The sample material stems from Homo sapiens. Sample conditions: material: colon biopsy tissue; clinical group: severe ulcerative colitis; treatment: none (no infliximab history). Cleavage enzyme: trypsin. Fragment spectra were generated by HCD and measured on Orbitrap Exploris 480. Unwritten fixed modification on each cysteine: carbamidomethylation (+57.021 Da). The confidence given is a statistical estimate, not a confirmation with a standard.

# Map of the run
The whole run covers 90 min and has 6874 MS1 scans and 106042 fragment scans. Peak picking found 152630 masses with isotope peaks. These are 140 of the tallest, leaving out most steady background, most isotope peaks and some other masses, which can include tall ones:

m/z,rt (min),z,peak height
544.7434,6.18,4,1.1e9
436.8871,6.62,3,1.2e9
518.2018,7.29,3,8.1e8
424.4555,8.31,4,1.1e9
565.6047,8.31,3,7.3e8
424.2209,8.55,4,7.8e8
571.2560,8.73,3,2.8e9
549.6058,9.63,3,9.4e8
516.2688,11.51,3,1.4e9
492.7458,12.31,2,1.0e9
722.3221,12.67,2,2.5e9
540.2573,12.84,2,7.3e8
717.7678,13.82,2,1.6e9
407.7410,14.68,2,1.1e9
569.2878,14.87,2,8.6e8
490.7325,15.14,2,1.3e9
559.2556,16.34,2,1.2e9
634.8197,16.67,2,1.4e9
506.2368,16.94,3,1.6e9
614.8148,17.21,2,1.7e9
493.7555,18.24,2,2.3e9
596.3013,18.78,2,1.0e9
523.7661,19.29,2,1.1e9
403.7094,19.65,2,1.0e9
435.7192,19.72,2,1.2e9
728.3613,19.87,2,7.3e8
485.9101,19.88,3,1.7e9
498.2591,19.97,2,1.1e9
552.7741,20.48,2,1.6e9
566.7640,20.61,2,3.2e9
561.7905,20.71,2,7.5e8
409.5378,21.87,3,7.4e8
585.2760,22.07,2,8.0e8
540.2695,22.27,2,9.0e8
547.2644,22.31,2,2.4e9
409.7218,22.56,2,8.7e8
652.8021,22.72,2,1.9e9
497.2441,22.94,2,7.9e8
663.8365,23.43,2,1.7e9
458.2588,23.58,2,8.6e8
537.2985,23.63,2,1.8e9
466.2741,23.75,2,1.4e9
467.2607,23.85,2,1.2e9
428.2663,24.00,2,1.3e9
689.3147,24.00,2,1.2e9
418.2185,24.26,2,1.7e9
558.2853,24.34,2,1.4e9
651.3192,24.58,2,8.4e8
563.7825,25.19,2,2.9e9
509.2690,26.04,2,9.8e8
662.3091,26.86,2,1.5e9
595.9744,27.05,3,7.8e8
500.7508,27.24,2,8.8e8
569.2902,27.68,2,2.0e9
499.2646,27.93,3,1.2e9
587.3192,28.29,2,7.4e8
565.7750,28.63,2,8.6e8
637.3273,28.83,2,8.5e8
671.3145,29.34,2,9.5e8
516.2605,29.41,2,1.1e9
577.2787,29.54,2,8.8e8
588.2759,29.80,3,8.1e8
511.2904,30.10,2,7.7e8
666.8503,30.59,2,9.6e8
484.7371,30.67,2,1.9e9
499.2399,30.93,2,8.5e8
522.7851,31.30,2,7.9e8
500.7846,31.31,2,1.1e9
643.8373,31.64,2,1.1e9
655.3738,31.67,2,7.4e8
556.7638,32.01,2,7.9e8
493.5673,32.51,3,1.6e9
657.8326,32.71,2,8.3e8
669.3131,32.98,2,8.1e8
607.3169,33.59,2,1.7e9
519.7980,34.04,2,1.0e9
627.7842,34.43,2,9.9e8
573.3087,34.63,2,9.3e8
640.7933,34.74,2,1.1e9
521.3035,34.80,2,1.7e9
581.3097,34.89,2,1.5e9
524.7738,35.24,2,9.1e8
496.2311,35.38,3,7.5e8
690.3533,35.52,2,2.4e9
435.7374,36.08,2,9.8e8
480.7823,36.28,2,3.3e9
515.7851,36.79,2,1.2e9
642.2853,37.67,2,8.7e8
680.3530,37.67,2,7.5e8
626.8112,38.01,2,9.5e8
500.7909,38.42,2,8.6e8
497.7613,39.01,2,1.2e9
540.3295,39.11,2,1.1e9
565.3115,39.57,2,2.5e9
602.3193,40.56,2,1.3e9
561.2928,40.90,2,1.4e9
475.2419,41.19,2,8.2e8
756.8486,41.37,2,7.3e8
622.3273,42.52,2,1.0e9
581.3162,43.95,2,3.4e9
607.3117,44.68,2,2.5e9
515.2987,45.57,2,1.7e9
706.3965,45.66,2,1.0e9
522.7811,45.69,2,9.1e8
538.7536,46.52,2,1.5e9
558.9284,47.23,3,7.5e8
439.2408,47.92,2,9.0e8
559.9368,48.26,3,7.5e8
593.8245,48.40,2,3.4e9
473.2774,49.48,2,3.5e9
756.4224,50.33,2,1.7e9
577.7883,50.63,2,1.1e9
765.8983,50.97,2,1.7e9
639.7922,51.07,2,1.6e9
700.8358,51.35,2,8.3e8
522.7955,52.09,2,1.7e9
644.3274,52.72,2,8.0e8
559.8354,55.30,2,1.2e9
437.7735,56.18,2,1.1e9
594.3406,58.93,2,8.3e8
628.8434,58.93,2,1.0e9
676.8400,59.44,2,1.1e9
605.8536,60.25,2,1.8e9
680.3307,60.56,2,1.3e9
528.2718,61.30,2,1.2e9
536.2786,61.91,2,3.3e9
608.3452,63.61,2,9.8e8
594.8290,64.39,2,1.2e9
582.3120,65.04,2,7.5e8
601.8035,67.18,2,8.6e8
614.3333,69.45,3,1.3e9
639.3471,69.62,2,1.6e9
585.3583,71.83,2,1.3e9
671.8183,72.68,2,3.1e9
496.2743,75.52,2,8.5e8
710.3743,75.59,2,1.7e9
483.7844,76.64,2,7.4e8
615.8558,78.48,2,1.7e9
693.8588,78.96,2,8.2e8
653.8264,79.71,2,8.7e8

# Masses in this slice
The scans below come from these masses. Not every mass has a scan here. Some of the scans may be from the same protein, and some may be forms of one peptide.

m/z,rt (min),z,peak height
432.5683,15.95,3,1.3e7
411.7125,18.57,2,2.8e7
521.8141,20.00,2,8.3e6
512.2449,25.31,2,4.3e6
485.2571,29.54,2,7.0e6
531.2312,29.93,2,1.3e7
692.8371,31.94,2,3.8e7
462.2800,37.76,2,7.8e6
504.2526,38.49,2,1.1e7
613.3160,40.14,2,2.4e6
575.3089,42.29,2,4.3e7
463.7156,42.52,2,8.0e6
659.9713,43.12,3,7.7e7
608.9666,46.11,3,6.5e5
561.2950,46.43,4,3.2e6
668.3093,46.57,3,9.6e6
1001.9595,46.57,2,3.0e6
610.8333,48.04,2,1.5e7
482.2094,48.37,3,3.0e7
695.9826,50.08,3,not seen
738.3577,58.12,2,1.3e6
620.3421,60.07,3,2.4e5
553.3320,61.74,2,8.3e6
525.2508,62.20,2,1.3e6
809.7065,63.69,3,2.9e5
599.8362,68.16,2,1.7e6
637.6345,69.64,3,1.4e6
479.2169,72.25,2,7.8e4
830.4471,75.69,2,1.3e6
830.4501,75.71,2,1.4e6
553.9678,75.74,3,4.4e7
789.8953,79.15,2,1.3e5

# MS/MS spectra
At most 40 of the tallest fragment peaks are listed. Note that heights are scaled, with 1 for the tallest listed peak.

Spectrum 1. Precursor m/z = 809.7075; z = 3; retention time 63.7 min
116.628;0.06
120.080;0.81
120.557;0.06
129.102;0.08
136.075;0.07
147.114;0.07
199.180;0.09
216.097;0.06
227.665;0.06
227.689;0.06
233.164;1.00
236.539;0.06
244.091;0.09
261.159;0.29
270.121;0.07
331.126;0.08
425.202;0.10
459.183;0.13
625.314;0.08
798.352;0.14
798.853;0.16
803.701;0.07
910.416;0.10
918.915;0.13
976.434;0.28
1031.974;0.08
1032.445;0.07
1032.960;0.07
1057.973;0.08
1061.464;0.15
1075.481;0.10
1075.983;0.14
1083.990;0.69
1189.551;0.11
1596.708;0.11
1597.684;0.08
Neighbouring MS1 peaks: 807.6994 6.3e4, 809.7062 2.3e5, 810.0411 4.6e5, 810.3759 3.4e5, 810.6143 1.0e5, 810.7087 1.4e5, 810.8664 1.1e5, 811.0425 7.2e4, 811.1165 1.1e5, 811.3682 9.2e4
Hits:
#1 FLSQDQINEYKECFSLYDK [high]
Protein: Calmodulin-like protein 4 (CALML4, Q96GE6)
Matched peaks:
* 233.164 = a2
* 120.080 = imm F
* 1083.990 = y17^2+
* 261.159 = b2
* 976.434 = y15^2+
* 798.853 = y12^2+ 13C
* 1061.464 = y8
* 798.352 = y12^2+
* 1075.983 = y17-17^2+ 13C
* 918.915 = y14^2+
* 459.183 = int(SQDQ)
* 1189.551 = y9
* 425.202 = y3
* 910.416 = y14-17^2+
* 1075.481 = y17-17^2+
* 244.091 = int(QD)
* 129.102 = y1-18
* 625.314 = y5
* 1031.974 = y16-17^2+
* 331.126 = int(SQD)
* 803.701 = parent-18^3+
* 147.114 = y1
* 136.075 = imm Y
* 216.097 = int(SQ)

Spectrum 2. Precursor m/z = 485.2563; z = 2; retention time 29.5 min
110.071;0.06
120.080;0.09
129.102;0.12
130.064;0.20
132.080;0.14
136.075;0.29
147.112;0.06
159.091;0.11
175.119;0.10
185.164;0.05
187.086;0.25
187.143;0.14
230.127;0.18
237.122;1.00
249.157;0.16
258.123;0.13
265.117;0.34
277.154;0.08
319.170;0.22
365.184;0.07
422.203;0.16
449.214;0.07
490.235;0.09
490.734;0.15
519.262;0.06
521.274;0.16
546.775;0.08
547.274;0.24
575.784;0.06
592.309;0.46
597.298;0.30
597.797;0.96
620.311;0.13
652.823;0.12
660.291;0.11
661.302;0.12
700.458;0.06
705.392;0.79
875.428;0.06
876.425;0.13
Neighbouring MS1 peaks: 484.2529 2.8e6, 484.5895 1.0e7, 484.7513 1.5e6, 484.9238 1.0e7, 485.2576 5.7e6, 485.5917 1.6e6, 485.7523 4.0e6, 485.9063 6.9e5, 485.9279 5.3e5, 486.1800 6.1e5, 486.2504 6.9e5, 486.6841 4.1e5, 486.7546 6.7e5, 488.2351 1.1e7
Hits:
#1 TYLAVGSMK [high]
Protein: Integrin alpha-4 (ITGA4, P13612)
Matched peaks:
* 237.122 = a2
* 705.392 = y7
* 592.309 = y6
* 265.117 = b2
* 136.075 = imm Y
* 422.203 = y4
* 249.157 = int(YL-28)
* 521.274 = y5
* 129.102 = y1-18
* 277.154 = int(YL)
* 365.184 = y3
* 147.112 = y1

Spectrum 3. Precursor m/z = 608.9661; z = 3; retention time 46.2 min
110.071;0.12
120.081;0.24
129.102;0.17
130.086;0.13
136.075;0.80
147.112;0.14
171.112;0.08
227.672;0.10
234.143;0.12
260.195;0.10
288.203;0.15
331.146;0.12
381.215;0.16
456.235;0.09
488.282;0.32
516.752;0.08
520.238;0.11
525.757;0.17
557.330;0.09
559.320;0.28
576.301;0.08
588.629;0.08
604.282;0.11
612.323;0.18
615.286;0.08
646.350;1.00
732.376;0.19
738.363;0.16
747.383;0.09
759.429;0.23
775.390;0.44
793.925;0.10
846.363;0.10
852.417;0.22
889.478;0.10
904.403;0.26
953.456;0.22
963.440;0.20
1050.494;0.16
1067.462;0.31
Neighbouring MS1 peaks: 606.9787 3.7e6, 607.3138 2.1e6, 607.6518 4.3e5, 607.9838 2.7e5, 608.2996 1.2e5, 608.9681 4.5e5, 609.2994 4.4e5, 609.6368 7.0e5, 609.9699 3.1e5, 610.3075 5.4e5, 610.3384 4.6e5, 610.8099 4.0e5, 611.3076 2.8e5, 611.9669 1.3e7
Hits:
#1 K(carb)HFVGYPTNSDFELK [fairly high]
Protein: Prostaglandin reductase 1 (PTGR1, Q14914)
Matched peaks:
* 136.075 = imm Y
* 775.390 = b6
* 120.081 = imm F
* 852.417 = y7
* 953.456 = y8
* 612.323 = b5
* 129.102 = y1-18
* 525.757 = y9^2+
* 738.363 = y6
* 1050.494 = y9
* 147.112 = y1
* 130.086 = y1-17
* 110.071 = imm H
* 260.195 = y2
* 456.235 = b3
* 516.752 = y9-18^2+

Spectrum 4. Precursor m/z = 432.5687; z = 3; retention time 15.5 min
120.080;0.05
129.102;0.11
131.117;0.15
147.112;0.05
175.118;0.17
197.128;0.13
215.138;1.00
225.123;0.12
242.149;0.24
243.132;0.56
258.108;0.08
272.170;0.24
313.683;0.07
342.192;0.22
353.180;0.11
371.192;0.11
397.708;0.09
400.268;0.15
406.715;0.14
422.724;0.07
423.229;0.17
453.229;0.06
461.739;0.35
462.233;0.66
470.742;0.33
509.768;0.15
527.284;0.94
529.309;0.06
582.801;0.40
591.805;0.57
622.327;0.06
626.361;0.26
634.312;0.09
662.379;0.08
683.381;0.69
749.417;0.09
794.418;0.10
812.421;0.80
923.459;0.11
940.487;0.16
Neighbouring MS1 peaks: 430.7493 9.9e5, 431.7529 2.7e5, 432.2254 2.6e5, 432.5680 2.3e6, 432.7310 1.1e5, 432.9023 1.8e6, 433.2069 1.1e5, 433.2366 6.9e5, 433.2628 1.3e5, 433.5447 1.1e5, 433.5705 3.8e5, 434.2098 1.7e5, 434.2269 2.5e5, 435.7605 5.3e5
Hits:
#1 LELQEGPEKPR [high]
Protein: Docking protein 2 (DOK2, O60496)
Matched peaks:
* 215.138 = a2
* 527.284 = y9^2+
* 812.421 = y7
* 683.381 = y6
* 462.233 = y8-17^2+
* 591.805 = y10^2+
* 243.132 = b2
* 582.801 = y10-18^2+
* 461.739 = y8-18^2+
* 470.742 = y8^2+
* 626.361 = y5
* 242.149 = int(LQ)
* 272.170 = y2
* 342.192 = y6^2+
* 175.118 = y1
* 940.487 = y8
* 400.268 = y3
* 406.715 = y7^2+
* 225.123 = b2-18
* 353.180 = int(ELQ-18)
* 923.459 = y8-17
* 371.192 = int(ELQ)
* 794.418 = y7-18
* 397.708 = y7-18^2+
* 258.108 = int(QE)
* 313.683 = y5^2+
* 529.309 = y4

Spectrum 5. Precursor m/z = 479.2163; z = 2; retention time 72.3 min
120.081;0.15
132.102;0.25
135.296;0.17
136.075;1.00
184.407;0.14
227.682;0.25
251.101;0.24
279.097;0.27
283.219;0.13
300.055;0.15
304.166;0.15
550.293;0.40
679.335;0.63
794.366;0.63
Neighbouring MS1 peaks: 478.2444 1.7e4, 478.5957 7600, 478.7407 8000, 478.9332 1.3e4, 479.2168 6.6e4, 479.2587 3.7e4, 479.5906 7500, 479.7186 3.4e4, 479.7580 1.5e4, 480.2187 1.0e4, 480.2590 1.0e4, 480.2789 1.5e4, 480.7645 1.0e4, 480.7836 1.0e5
Hits:
#1 YDEFVER [high]
Protein: Aldehyde dehydrogenase, mitochondrial (ALDH2, P05091)
Matched peaks:
* 136.075 = imm Y
* 794.366 = y6
* 679.335 = y5
* 550.293 = y4
* 279.097 = b2
* 251.101 = a2
* 120.081 = imm F
* 304.166 = y2

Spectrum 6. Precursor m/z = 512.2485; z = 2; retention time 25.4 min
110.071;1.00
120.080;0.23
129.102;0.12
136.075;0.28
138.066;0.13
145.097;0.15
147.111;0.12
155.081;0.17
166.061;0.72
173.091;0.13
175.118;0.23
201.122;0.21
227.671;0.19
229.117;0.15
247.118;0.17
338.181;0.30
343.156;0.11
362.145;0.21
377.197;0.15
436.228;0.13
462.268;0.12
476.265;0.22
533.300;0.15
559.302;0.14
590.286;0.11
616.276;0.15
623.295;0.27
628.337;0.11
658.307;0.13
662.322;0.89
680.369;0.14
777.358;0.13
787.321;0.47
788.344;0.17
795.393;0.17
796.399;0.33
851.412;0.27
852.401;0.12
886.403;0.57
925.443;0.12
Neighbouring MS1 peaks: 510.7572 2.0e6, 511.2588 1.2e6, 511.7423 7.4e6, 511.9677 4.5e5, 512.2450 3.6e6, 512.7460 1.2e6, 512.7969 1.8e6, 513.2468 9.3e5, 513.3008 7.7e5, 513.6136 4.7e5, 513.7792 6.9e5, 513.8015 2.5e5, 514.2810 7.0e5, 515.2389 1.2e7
Hits:
#1 ATDLM(ox)VAMR [high]
Protein: Calmodulin-like protein 4 (CALML4, Q96GE6)
Matched peaks:
* 623.295 = y5
* 851.412 = y7
* 175.118 = y1
* 476.265 = y4
* 155.081 = b2-18
* 145.097 = a2
* 377.197 = y3
* 559.302 = y5-64
* 173.091 = b2

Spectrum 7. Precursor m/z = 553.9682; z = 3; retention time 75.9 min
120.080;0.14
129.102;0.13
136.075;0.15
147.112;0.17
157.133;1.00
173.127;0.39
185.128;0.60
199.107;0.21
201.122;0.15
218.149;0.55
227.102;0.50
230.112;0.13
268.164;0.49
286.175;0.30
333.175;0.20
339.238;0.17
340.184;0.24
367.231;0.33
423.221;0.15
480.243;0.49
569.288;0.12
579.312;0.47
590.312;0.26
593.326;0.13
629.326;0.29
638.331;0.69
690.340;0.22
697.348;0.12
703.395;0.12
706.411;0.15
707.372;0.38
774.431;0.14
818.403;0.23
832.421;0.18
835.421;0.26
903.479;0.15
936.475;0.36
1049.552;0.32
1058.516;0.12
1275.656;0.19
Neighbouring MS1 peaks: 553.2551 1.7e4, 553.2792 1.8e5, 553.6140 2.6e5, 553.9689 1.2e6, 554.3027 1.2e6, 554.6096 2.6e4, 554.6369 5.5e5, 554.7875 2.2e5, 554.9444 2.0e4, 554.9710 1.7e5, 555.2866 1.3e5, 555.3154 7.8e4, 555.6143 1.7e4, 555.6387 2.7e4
Hits:
#1 ALTVPELTQQVFDAK [high]
Protein: Tubulin beta chain (TUBB, P07437)
Matched peaks:
* 157.133 = a2
* 638.331 = y11^2+
* 185.128 = b2
* 218.149 = y2
* 227.102 = int(PE)
* 268.164 = b3-18
* 480.243 = y4
* 579.312 = y5
* 707.372 = y6
* 936.475 = y8
* 367.231 = b4-18
* 1049.552 = y9
* 286.175 = b3
* 629.326 = y11-18^2+
* 835.421 = y7
* 340.184 = int(PEL)
* 818.403 = y7-17
* 690.340 = y6-17
* 199.107 = int(PE-28)
* 333.175 = y3
* 1275.656 = y11
* 147.112 = y1
* 201.122 = y2-17
* 706.411 = b7-18
* 120.080 = imm F
* 593.326 = b6-18
* 129.102 = y1-18
* 230.112 = int(TQ)
* 569.288 = int(PELTQ)
* 697.348 = int(PELTQQ)
Probably co-isolated: GTVPDDAVEALADSLGK/3 at m/z 553.28, with y6 590.312, y7 703.395, y8 774.431, y9 903.479

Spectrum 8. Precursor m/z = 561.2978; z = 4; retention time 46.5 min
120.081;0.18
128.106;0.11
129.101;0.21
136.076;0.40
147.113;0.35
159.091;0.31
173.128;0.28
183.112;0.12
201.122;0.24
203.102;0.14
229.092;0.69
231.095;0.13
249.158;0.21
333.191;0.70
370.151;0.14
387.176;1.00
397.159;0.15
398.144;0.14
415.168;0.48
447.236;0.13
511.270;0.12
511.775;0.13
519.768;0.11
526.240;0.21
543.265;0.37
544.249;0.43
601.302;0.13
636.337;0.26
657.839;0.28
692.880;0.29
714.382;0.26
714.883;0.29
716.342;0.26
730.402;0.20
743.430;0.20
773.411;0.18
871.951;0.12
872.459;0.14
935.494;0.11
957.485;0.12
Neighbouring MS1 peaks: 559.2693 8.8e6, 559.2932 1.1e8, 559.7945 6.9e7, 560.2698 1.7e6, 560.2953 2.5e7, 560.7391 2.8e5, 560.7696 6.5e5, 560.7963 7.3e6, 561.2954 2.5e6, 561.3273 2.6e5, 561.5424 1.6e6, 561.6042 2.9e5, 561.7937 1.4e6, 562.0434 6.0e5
Hits:
#1 VTEGLTDVILYHQPDDK(carb)KK [low]
#2 VTEGLTDVILYHQPDDKK(carb)K [very low]
Protein: Heterogeneous nuclear ribonucleoprotein Q (SYNCRIP, O60506)
Matched peaks for the leading candidate:
* 136.076 = imm Y
* 147.113 = y1
* 714.883 = y11^2+ 13C
* 657.839 = y10^2+
* 173.128 = a2
* 716.342 = b7
* 714.382 = y11^2+
* 201.122 = b2
* 526.240 = int(YHQP)
* 129.101 = y1-18
* 773.411 = y6
* 872.459 = y14^2+ 13C
* 601.302 = y9^2+
* 511.270 = y17^4+
* 183.112 = b2-18
* 871.951 = y14^2+
* 519.768 = y8^2+

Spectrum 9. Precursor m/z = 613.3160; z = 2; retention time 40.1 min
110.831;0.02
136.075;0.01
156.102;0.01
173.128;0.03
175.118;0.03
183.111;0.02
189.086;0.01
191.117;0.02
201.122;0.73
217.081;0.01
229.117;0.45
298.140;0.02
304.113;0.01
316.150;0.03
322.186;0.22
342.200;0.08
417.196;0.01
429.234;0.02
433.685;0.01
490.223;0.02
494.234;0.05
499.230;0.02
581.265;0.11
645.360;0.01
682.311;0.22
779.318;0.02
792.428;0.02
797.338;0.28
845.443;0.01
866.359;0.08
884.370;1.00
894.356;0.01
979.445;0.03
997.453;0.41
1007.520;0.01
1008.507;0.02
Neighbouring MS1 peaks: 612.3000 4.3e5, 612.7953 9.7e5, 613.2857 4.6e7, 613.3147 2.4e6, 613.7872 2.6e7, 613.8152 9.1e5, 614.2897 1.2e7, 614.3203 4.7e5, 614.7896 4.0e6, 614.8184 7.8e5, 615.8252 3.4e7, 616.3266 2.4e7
Hits:
#1 AFSQFGK(carb)LER [very low]
Protein: Heterogeneous nuclear ribonucleoprotein Q (SYNCRIP, O60506), if the peptide is right
Matched peaks:
* 581.265 = b5
* 175.118 = y1
* 792.428 = y6
* 191.117 = a2
* 1007.520 = y8
* 645.360 = y5

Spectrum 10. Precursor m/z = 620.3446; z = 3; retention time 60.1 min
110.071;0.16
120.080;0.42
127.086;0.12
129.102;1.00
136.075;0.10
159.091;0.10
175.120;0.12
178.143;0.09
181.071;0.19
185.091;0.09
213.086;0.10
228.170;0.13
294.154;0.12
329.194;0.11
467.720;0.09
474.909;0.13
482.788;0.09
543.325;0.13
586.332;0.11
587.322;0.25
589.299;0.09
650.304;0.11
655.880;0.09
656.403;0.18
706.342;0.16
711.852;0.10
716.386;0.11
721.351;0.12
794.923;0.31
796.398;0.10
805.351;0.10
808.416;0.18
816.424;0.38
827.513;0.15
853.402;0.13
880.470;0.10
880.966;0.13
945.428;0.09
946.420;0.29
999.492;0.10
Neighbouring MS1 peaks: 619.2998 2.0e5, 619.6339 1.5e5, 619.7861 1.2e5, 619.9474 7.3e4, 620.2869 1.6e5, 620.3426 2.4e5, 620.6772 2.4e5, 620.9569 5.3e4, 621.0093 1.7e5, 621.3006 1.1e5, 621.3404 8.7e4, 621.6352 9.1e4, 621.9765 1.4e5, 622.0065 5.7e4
Hits:
#1 VKYDEFIHK(carb)ITLPGR [fairly high]
Protein: Calmodulin-like protein 4 (CALML4, Q96GE6)
Matched peaks:
* 120.080 = imm F
* 816.424 = y13^2+
* 587.322 = y14^3+
* 656.403 = y6
* 110.071 = imm H
* 827.513 = y7
* 543.325 = y5
* 228.170 = b2
* 880.966 = y14^2+ 13C
* 175.120 = y1
* 329.194 = y3
* 880.470 = y14^2+
* 136.075 = imm Y
* 482.788 = y8^2+

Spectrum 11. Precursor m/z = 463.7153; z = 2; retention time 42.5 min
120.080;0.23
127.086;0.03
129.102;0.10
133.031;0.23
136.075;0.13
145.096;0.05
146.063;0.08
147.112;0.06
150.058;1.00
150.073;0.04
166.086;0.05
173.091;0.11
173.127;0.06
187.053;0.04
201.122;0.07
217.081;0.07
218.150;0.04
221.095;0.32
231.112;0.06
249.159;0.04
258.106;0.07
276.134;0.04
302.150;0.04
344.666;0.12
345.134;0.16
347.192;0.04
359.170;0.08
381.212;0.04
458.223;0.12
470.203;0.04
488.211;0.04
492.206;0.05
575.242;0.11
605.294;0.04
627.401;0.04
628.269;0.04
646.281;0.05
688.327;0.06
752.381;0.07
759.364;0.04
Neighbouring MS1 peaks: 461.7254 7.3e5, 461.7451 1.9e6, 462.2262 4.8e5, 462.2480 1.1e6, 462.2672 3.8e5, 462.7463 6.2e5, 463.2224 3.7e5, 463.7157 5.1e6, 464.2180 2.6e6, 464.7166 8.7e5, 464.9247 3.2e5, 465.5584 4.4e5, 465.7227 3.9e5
Hits:
#1 ISEQFTAM [high]
Protein: Tubulin beta chain (TUBB, P07437) (or a close relative)
Matched peaks:
* 150.058 = y1
* 221.095 = y2
* 120.080 = imm F
* 458.223 = b4
* 173.091 = int(TA)
* 258.106 = int(EQ)
* 201.122 = b2
* 217.081 = int(SE)
* 173.127 = a2
* 688.327 = b6-18
* 492.206 = int(SEQF)
* 145.096 = int(TA-28)
* 276.134 = int(QF)
* 759.364 = b7-18
* 605.294 = b5

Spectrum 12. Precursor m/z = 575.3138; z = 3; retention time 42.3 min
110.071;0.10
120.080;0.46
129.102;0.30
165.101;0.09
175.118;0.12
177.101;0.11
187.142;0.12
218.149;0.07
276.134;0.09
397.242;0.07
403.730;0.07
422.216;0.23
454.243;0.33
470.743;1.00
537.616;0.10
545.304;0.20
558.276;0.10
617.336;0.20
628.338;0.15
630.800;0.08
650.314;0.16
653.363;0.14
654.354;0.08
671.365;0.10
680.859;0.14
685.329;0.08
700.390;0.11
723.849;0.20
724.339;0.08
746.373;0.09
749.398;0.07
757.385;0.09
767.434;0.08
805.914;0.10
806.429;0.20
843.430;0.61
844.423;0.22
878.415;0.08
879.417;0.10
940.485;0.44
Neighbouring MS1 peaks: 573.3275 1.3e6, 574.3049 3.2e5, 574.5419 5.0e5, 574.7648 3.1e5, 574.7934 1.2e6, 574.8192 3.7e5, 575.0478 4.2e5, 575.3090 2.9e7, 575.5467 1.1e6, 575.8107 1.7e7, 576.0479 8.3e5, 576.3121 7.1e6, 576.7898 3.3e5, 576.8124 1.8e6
Hits:
#1 TLLQQSLPPESQQVR [fairly high]
Protein: ADP-ribosylation factor-binding protein GGA1 (GGA1, Q9UJY5)
Matched peaks:
* 470.743 = y8^2+
* 843.430 = y7
* 940.485 = y8
* 422.216 = y7^2+
* 617.336 = y5
* 653.363 = b6-18
* 187.142 = a2
* 175.118 = y1
* 671.365 = b6
* 746.373 = y6
* 767.434 = b7-17
* 654.354 = b6-17

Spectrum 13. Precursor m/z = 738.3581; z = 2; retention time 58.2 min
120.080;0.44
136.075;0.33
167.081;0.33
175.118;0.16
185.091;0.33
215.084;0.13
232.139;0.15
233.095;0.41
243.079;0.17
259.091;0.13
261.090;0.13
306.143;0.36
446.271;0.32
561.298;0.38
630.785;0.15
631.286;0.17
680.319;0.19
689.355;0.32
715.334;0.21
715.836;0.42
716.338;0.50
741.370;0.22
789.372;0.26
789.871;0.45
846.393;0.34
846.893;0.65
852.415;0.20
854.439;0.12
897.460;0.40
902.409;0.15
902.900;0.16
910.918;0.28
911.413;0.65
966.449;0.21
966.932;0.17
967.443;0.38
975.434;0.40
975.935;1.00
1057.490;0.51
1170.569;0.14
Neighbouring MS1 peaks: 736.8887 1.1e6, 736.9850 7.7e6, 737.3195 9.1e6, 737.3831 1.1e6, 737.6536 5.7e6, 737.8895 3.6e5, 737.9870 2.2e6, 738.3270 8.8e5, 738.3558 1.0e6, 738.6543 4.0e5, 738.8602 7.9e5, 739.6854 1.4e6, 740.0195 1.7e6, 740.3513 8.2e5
Hits:
#1 SAFLCGVMK(carb)TYR [low]
Protein: Heterogeneous nuclear ribonucleoprotein Q (SYNCRIP, O60506) (or a close relative), if the peptide is right
Matched peaks:
* 1057.490 = y8
* 120.080 = imm F
* 897.460 = y7
* 306.143 = b3
* 136.075 = imm Y
* 741.370 = y5
* 175.118 = y1
* 1170.569 = y9

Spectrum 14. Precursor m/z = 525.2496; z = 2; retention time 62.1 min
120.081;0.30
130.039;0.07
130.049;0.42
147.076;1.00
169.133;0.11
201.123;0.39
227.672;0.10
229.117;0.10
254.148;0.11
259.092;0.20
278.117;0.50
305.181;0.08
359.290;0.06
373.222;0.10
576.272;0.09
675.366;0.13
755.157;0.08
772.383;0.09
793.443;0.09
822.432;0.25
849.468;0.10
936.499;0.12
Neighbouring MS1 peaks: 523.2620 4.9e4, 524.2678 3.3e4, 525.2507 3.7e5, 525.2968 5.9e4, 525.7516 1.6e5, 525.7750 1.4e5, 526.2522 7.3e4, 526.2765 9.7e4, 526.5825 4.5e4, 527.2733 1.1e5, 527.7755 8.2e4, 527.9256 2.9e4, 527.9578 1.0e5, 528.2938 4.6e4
Hits:
#1 EEIFGPVMQ [high]
Protein: Aldehyde dehydrogenase, mitochondrial (ALDH2, P05091)
Matched peaks:
* 147.076 = y1
* 278.117 = y2
* 130.049 = y1-17
* 120.081 = imm F
* 259.092 = b2
* 254.148 = int(GPV)
* 772.383 = b7
* 576.272 = b5

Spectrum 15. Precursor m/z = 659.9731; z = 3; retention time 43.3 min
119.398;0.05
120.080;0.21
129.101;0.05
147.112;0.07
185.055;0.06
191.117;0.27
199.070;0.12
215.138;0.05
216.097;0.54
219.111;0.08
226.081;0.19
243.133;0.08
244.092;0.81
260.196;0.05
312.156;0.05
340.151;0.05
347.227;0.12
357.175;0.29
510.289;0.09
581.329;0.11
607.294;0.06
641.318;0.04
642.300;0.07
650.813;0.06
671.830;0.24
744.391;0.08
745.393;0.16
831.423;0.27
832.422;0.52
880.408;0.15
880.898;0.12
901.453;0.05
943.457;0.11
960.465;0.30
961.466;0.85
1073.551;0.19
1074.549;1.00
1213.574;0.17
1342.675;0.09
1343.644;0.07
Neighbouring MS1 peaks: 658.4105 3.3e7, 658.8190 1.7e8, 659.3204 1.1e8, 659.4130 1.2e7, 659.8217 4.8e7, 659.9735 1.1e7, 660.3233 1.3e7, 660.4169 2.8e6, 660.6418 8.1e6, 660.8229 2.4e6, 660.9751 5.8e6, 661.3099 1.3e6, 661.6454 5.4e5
Hits: no confident match

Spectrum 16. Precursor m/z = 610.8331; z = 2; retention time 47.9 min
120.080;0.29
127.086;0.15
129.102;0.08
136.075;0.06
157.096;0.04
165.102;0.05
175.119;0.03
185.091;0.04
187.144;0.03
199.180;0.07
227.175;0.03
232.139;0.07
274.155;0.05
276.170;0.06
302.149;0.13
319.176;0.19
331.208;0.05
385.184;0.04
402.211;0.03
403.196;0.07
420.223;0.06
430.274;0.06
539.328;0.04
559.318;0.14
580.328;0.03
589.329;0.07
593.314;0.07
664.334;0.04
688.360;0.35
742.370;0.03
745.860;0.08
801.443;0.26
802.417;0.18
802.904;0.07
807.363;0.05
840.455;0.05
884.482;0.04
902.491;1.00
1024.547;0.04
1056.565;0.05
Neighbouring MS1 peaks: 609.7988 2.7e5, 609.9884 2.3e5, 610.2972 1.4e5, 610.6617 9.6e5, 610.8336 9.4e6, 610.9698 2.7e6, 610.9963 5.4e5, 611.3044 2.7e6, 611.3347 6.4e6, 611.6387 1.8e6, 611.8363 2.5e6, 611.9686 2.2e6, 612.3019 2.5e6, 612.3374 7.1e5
Hits:
#1 FK(carb)TIEEVVGR [fairly high]
Protein: Aldehyde dehydrogenase, mitochondrial (ALDH2, P05091)
Matched peaks:
* 902.491 = y8
* 688.360 = y6
* 120.080 = imm F
* 801.443 = y7
* 319.176 = b2
* 559.318 = y5
* 302.149 = b2-17
* 129.102 = int(VG-28)
* 403.196 = b3-17
* 232.139 = y2
* 430.274 = y4
* 420.223 = b3
* 331.208 = y3
* 1056.565 = y9-17
* 157.096 = int(VG)
* 884.482 = y8-18
* 175.119 = y1
* 402.211 = b3-18

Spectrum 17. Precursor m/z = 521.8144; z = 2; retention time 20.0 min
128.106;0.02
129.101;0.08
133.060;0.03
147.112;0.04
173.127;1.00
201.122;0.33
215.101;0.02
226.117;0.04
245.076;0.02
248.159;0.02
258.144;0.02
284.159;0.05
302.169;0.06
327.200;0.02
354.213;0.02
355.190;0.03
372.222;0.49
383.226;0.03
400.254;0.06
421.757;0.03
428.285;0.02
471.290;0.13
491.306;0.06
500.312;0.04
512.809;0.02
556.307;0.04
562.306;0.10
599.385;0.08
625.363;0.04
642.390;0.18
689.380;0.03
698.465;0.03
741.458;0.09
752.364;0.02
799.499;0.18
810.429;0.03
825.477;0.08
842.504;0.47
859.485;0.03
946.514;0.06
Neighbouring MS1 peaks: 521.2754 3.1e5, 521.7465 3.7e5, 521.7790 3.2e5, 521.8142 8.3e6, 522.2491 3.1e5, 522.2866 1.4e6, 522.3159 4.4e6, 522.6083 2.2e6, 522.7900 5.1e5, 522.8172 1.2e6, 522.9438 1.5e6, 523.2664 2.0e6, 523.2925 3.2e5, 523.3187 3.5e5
Hits:
#1 TVTVK(carb)VPQK [fairly high]
Protein: Aldehyde dehydrogenase, mitochondrial (ALDH2, P05091)
Matched peaks:
* 173.127 = a2
* 372.222 = y3
* 842.504 = y7
* 201.122 = b2
* 642.390 = y5
* 471.290 = y4
* 741.458 = y6
* 129.101 = y1-18
* 825.477 = y7-17
* 302.169 = b3
* 284.159 = b3-18
* 147.112 = y1
* 226.117 = int(PQ)
* 625.363 = y5-17
* 421.757 = y7^2+
* 383.226 = b4-18
* 354.213 = y3-18
* 512.809 = parent-18^2+
* 327.200 = b6-18^2+
* 258.144 = y2-17

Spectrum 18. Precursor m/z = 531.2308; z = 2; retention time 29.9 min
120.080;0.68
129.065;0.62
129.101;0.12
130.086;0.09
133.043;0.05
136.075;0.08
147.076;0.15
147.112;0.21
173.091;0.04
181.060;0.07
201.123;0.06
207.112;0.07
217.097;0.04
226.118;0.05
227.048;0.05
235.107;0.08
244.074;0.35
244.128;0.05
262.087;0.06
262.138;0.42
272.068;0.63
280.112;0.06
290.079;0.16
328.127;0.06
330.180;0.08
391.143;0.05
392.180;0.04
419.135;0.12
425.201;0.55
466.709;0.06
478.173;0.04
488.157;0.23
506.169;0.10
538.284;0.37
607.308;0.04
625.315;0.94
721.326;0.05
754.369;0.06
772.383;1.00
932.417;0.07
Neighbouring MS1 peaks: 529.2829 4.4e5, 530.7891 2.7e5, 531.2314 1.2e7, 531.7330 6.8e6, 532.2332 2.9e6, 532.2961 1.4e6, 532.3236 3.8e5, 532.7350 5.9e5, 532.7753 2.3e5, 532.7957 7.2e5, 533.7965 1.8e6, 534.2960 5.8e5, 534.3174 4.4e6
Against scan 1, the neutral mass is about 1365.65 Da lighter. The peaks in common include that scan's y1, y3 and y5.
Hits:
#1 ECFSLYDK [high]
Protein: Calmodulin-like protein 4 (CALML4, Q96GE6)
Matched peaks:
* 772.383 = y6
* 625.315 = y5
* 120.080 = imm F
* 272.068 = b2-18
* 425.201 = y3
* 262.138 = y2
* 538.284 = y4
* 147.112 = y1
* 290.079 = b2
* 129.101 = y1-18
* 419.135 = b3-18
* 506.169 = b4-18
* 130.086 = y1-17
* 235.107 = int(FS)
* 136.075 = imm Y
* 207.112 = int(FS-28)
* 932.417 = y7
* 466.709 = y7^2+
* 262.087 = a2
* 754.369 = y6-18
* 201.123 = int(SL)
* 244.128 = y2-18
* 133.043 = imm C(cam)
* 392.180 = int(LYD)
* 217.097 = int(FS-18)
* 607.308 = y5-18

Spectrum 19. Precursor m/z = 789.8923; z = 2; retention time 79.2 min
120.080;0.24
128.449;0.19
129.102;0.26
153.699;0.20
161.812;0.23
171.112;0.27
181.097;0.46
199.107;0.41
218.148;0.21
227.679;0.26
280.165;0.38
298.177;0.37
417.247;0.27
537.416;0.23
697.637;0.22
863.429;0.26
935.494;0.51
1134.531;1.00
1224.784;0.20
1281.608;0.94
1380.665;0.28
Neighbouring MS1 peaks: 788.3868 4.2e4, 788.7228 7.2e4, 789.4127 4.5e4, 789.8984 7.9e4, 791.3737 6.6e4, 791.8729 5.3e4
Hits:
#1 PTVFGDVQDGMTIAK [fairly high]
Protein: Aldehyde dehydrogenase, mitochondrial (ALDH2, P05091)
Matched peaks:
* 1134.531 = y11
* 1281.608 = y12
* 181.097 = b2-18
* 199.107 = b2
* 280.165 = b3-18
* 298.177 = b3
* 1380.665 = y13
* 171.112 = a2
* 129.102 = y1-18
* 863.429 = y8
* 120.080 = imm F
* 218.148 = y2

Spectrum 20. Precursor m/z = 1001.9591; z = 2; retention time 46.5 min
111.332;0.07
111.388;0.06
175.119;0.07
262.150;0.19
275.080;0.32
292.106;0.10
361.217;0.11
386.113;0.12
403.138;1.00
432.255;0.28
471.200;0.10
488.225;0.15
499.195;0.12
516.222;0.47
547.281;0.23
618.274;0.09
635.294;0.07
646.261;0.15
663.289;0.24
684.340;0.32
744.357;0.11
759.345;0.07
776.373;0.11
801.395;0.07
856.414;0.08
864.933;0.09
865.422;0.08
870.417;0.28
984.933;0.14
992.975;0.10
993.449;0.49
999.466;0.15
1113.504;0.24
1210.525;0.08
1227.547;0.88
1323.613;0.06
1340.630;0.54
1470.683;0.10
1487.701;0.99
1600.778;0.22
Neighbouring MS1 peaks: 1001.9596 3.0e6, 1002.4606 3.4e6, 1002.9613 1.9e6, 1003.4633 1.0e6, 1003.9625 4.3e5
Hits:
#1 CNQIFINNEWHDAVSR [high]
Protein: Aldehyde dehydrogenase, mitochondrial (ALDH2, P05091)
Matched peaks:
* 403.138 = b3
* 1487.701 = y12
* 1227.547 = y10
* 1340.630 = y11
* 993.449 = parent-17^2+
* 516.222 = b4
* 275.080 = b2
* 684.340 = y6
* 432.255 = y4
* 870.417 = y7
* 1113.504 = y9
* 663.289 = b5
* 547.281 = y5
* 1600.778 = y13
* 262.150 = y2
* 488.225 = a4
* 646.261 = b5-17
* 999.466 = y8
* 499.195 = b4-17
* 386.113 = b3-17
* 744.357 = y12^2+
* 361.217 = y3
* 776.373 = b6
* 1470.683 = y12-17
* 1210.525 = y10-17
* 856.414 = y14-17^2+
* 759.345 = b6-17
* 175.119 = y1
* 635.294 = a5
* 1323.613 = y11-17

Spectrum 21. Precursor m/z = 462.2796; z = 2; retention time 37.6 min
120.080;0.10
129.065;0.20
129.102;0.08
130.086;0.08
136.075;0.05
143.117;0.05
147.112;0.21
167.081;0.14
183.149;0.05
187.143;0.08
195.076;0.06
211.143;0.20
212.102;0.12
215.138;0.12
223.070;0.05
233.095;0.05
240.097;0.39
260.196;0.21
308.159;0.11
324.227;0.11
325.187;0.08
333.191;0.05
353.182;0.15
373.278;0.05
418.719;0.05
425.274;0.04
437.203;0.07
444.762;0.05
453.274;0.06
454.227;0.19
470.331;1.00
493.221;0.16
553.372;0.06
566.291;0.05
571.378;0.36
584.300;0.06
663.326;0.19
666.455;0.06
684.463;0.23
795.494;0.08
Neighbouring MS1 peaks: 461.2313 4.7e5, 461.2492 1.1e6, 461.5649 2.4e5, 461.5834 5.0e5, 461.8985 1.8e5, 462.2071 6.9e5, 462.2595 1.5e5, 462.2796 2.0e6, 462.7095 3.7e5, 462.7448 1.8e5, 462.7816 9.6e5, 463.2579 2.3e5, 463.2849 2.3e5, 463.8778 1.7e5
Hits:
#1 EPLNPLLK [fairly high]
Protein: Protein CC2D2B (CC2D2B, Q6DHV5)
Matched peaks:
* 470.331 = y4
* 260.196 = y2
* 147.112 = y1
* 454.227 = b4
* 324.227 = int(PLL)
* 130.086 = y1-17
* 129.102 = y1-18
* 325.187 = int(PLN)
* 437.203 = b4-17
* 453.274 = parent-18^2+
* 373.278 = y3

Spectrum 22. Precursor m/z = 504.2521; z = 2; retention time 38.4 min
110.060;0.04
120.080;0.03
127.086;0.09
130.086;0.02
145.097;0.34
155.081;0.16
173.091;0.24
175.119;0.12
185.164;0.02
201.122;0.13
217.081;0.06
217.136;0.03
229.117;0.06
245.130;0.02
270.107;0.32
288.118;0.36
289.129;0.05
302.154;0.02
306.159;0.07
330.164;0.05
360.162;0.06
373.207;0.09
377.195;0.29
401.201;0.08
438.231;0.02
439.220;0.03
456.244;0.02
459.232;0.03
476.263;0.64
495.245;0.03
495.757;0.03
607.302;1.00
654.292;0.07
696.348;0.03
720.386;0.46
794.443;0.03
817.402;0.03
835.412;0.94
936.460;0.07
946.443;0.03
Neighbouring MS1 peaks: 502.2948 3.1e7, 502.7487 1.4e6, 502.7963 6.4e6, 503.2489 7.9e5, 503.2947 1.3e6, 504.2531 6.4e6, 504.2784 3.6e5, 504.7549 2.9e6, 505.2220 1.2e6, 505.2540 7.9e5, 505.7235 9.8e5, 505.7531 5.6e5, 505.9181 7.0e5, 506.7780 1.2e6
Relative to scan 6, the neutral mass is about 15.99 Da lighter. The peaks in common include that scan's b2, y1, y3 and y4. Moved by the same mass: scan 6's y5 to 607.302, y7 to 835.412.
Hits:
#1 ATDLMVAMR [high]
Protein: Calmodulin-like protein 4 (CALML4, Q96GE6)
Matched peaks:
* 607.302 = y5
* 835.412 = y7
* 476.263 = y4
* 720.386 = y6
* 288.118 = b3
* 145.097 = a2
* 270.107 = b3-18
* 377.195 = y3
* 173.091 = b2
* 155.081 = b2-18
* 201.122 = int(DL-28)
* 175.119 = y1
* 373.207 = a4
* 401.201 = b4
* 306.159 = y2
* 936.460 = y8
* 229.117 = int(DL)
* 217.081 = int(TD)
* 330.164 = int(TDL)
* 289.129 = y2-17
* 495.245 = parent-18^2+
* 459.232 = y4-17
* 817.402 = y7-18
* 217.136 = int(LM-28)
* 245.130 = int(LM)
* 302.154 = int(MVA)

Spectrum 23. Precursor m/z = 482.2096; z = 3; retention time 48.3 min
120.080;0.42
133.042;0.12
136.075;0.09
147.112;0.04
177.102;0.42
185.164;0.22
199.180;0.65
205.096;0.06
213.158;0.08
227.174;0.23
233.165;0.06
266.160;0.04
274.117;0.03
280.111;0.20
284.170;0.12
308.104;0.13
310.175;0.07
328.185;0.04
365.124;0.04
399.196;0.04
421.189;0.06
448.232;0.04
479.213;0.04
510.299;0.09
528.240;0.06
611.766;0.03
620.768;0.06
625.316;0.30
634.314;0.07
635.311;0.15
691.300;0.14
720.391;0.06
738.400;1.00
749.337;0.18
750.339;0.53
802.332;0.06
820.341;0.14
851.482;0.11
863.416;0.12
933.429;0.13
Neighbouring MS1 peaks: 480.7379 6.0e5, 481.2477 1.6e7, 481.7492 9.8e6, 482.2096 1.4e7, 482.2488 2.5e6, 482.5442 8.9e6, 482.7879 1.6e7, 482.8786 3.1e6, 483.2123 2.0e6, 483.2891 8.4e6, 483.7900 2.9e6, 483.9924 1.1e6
Hits:
#1 GFCFLEYEDHK [high]
Protein: Heterogeneous nuclear ribonucleoprotein Q (SYNCRIP, O60506) (or a close relative)
Matched peaks:
* 177.102 = a2
* 120.080 = imm F
* 820.341 = y6
* 691.300 = y5
* 933.429 = y7
* 133.042 = imm C(cam)
* 284.170 = y2
* 136.075 = imm Y
* 620.768 = y9^2+
* 421.189 = int(CFL)
* 528.240 = y4
* 802.332 = y6-18
* 205.096 = b2
* 147.112 = y1
* 266.160 = y2-18
* 399.196 = y3
* 365.124 = b3
* 611.766 = y9-18^2+

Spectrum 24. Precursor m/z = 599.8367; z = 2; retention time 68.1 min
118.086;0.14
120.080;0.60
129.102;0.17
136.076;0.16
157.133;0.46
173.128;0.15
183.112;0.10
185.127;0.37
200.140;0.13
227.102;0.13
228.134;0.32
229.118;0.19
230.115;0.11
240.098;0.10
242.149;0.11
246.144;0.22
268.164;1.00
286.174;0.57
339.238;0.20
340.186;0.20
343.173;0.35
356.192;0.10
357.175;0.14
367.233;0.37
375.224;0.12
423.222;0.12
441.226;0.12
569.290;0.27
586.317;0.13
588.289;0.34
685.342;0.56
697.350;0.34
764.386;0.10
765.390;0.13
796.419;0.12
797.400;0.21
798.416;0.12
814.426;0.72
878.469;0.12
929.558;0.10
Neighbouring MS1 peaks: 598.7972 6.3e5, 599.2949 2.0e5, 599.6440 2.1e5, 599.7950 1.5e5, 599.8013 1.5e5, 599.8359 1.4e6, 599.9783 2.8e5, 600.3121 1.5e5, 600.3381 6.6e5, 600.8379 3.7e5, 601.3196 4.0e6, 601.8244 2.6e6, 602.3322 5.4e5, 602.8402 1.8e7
Compared with scan 7, the neutral mass is about 461.22 Da lighter. Recurring here: scan 7's b2 and b3. Shifted by that mass: scan 7's y5 to 118.086 (y1 here), y6 to 246.144 (y2 here), y11 to 814.426 (y7 here).
Hits:
#1 ALTVPELTQQV [high]
Protein: Tubulin beta chain (TUBB, P07437)
Matched peaks:
* 268.164 = b3-18
* 814.426 = y7
* 286.174 = b3
* 157.133 = a2
* 185.127 = b2
* 367.233 = b4-18
* 697.350 = int(PELTQQ)
* 228.134 = y2-18
* 569.290 = int(PELTQ)
* 246.144 = y2
* 797.400 = y7-17
* 340.186 = int(PEL)
* 229.118 = y2-17
* 357.175 = y3-17
* 118.086 = y1
* 227.102 = int(PE)
* 796.419 = y7-18
* 230.115 = int(TQ)
* 356.192 = y3-18

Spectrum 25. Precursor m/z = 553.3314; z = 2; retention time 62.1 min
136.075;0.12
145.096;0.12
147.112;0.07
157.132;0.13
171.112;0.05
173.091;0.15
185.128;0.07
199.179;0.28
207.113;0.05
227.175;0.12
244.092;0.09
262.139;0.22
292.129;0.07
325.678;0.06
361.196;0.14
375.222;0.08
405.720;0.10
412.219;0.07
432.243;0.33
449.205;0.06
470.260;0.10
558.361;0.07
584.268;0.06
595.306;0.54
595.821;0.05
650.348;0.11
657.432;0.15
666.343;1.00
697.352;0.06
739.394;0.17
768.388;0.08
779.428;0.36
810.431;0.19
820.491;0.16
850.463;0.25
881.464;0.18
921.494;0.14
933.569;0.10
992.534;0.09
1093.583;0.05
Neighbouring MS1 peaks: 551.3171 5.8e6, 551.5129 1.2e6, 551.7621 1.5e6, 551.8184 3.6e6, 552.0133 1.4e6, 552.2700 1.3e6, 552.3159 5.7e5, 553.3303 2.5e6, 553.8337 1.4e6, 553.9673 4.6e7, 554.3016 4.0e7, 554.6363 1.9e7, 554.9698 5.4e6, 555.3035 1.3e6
Hits:
#1 TALYVANLIK [fairly high]
Protein: Aldehyde dehydrogenase, mitochondrial (ALDH2, P05091)
Matched peaks:
* 820.491 = y7
* 173.091 = b2
* 657.432 = y6
* 136.075 = imm Y
* 145.096 = a2
* 933.569 = y8
* 147.112 = y1
* 558.361 = y5

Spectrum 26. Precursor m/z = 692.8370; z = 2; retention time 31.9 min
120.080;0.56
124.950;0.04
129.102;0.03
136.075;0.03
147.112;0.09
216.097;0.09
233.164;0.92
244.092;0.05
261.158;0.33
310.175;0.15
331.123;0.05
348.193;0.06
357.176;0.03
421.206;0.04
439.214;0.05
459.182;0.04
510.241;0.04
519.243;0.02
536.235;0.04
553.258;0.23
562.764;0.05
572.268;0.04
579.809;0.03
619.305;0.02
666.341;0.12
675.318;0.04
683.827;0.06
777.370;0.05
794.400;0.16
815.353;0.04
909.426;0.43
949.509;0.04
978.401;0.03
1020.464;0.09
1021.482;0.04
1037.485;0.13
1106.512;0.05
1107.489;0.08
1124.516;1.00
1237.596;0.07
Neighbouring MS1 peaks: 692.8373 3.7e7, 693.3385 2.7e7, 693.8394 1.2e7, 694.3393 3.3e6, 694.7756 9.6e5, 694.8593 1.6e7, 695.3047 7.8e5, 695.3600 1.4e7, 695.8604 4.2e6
Against scan 1, this peptide measures about 1042.44 Da lighter. Shared peaks include that scan's b2 and y1. Shifted by that mass, divided by the ion's charge: that scan's y17^2+ to 562.764 (y9^2+ here).
Hits:
#1 FLSQDQINEYK [high]
Protein: Calmodulin-like protein 4 (CALML4, Q96GE6)
Matched peaks:
* 1124.516 = y9
* 233.164 = a2
* 120.080 = imm F
* 909.426 = y7
* 261.158 = b2
* 553.258 = y4
* 794.400 = y6
* 310.175 = y2
* 1037.485 = y8
* 666.341 = y5
* 216.097 = int(SQ)
* 147.112 = y1
* 1020.464 = y8-17
* 1107.489 = y9-17
* 1237.596 = y10
* 348.193 = b3
* 683.827 = parent-18^2+
* 331.123 = int(SQD)
* 777.370 = y6-17
* 562.764 = y9^2+
* 439.214 = y3
* 244.092 = int(QD)
* 1106.512 = y9-18
* 536.235 = y4-17
* 510.241 = y8-18^2+
* 421.206 = y3-18
* 459.182 = int(SQDQ)
* 129.102 = y1-18
* 357.176 = int(DQI)
* 136.075 = imm Y
* 619.305 = y10^2+
* 519.243 = y8^2+

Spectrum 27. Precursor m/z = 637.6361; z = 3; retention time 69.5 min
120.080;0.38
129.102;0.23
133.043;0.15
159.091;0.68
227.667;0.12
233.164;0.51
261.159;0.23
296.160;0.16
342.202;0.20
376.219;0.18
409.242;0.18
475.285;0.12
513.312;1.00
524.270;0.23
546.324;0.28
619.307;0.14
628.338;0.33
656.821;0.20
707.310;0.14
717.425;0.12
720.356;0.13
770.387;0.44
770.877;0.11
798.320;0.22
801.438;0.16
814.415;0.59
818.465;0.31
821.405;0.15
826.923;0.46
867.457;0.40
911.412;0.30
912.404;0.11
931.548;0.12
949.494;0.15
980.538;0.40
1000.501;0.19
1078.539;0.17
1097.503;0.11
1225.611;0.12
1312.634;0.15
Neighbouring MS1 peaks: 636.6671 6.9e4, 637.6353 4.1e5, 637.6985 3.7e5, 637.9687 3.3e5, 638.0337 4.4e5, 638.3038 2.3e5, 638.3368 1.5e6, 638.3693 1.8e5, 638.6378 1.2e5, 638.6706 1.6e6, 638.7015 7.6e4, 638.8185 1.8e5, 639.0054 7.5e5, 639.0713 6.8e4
Hits:
#1 GHEGSVACLWWDPIQR [fairly high]
Protein: WD repeat and FYVE domain-containing protein 1 (WDFY1, Q8IWB7)
Matched peaks:
* 513.312 = y4
* 159.091 = imm W
* 814.415 = y6
* 628.338 = y5
* 911.412 = b9
* 798.320 = b8
* 1000.501 = y7
* 133.043 = imm C(cam)
* 1097.503 = b10

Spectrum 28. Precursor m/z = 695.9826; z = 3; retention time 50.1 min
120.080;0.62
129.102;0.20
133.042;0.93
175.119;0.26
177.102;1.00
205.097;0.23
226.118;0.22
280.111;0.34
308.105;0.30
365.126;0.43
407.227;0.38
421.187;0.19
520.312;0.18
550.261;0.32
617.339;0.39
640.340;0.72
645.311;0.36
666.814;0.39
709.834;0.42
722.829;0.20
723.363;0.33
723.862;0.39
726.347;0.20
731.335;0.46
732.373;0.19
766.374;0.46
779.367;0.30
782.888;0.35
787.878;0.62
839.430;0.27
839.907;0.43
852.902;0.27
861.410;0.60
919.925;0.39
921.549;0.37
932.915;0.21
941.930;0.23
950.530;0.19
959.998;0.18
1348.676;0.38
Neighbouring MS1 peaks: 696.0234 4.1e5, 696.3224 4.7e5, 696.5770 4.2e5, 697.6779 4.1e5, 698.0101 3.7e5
Hits: no peptide assigned

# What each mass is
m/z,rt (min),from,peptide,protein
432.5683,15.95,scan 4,LELQEGPEKPR,DOK2
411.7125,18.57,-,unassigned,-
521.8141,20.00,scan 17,TVTVK(carb)VPQK,ALDH2
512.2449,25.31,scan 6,ATDLM(ox)VAMR,CALML4
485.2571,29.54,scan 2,TYLAVGSMK,ITGA4
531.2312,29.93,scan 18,ECFSLYDK,CALML4
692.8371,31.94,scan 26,FLSQDQINEYK,CALML4
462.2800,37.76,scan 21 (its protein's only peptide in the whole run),EPLNPLLK,CC2D2B (rests on one peptide)
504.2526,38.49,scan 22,ATDLMVAMR,CALML4
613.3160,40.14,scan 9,AFSQFGK(carb)LER (only a guess),"SYNCRIP, if the peptide is right"
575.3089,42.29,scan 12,TLLQQSLPPESQQVR,GGA1
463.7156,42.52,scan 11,ISEQFTAM,TUBB (or a close relative)
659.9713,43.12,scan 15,unassigned,-
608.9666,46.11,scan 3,K(carb)HFVGYPTNSDFELK,PTGR1
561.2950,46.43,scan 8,VTEGLTDVILYHQPDDK(carb)KK (site uncertain),SYNCRIP
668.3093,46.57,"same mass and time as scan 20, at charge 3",CNQIFINNEWHDAVSR,ALDH2
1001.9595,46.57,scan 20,CNQIFINNEWHDAVSR,ALDH2
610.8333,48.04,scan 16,FK(carb)TIEEVVGR,ALDH2
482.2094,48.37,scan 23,GFCFLEYEDHK,SYNCRIP (or a close relative)
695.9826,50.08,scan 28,unassigned,-
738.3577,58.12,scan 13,SAFLCGVMK(carb)TYR (only a guess),"SYNCRIP (or a close relative), if the peptide is right"
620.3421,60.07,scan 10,VKYDEFIHK(carb)ITLPGR,CALML4
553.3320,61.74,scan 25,TALYVANLIK,ALDH2
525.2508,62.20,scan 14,EEIFGPVMQ,ALDH2
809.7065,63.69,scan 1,FLSQDQINEYKECFSLYDK,CALML4
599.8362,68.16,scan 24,ALTVPELTQQV,TUBB
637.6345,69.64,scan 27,GHEGSVACLWWDPIQR,WDFY1
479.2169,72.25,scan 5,YDEFVER,ALDH2
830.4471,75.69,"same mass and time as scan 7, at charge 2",ALTVPELTQQVFDAK,TUBB
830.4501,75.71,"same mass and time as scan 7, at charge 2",ALTVPELTQQVFDAK,TUBB
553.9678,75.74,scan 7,ALTVPELTQQVFDAK,TUBB
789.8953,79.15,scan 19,PTVFGDVQDGMTIAK,ALDH2

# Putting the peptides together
- Scans 1, 6, 10, 18, 22 and 26: 5 peptides of Calmodulin-like protein 4 (CALML4, Q96GE6). These scans cover residues 47-65, 73-81 and 180-194 of its 196 residues.
- Scans 5, 14, 16, 17, 19, 20 and 25: 7 peptides of Aldehyde dehydrogenase, mitochondrial (ALDH2, P05091). These scans cover residues 36-51, 217-226, 332-338, 400-423, 427-436 and 507-515 of its 517 residues.
- Scans 7, 11 and 24: 3 peptides of Tubulin beta chain (TUBB, P07437). These scans cover residues 283-297 and 381-388 of its 444 residues. 1 of the peptides could also come from a close relative.
- Scans 8 and 23: 2 peptides of Heterogeneous nuclear ribonucleoprotein Q (SYNCRIP, O60506). These scans cover residues 266-284 and 287-297 of its 623 residues. 1 of the peptides could also come from a close relative. Scans 9 and 13 may belong here too.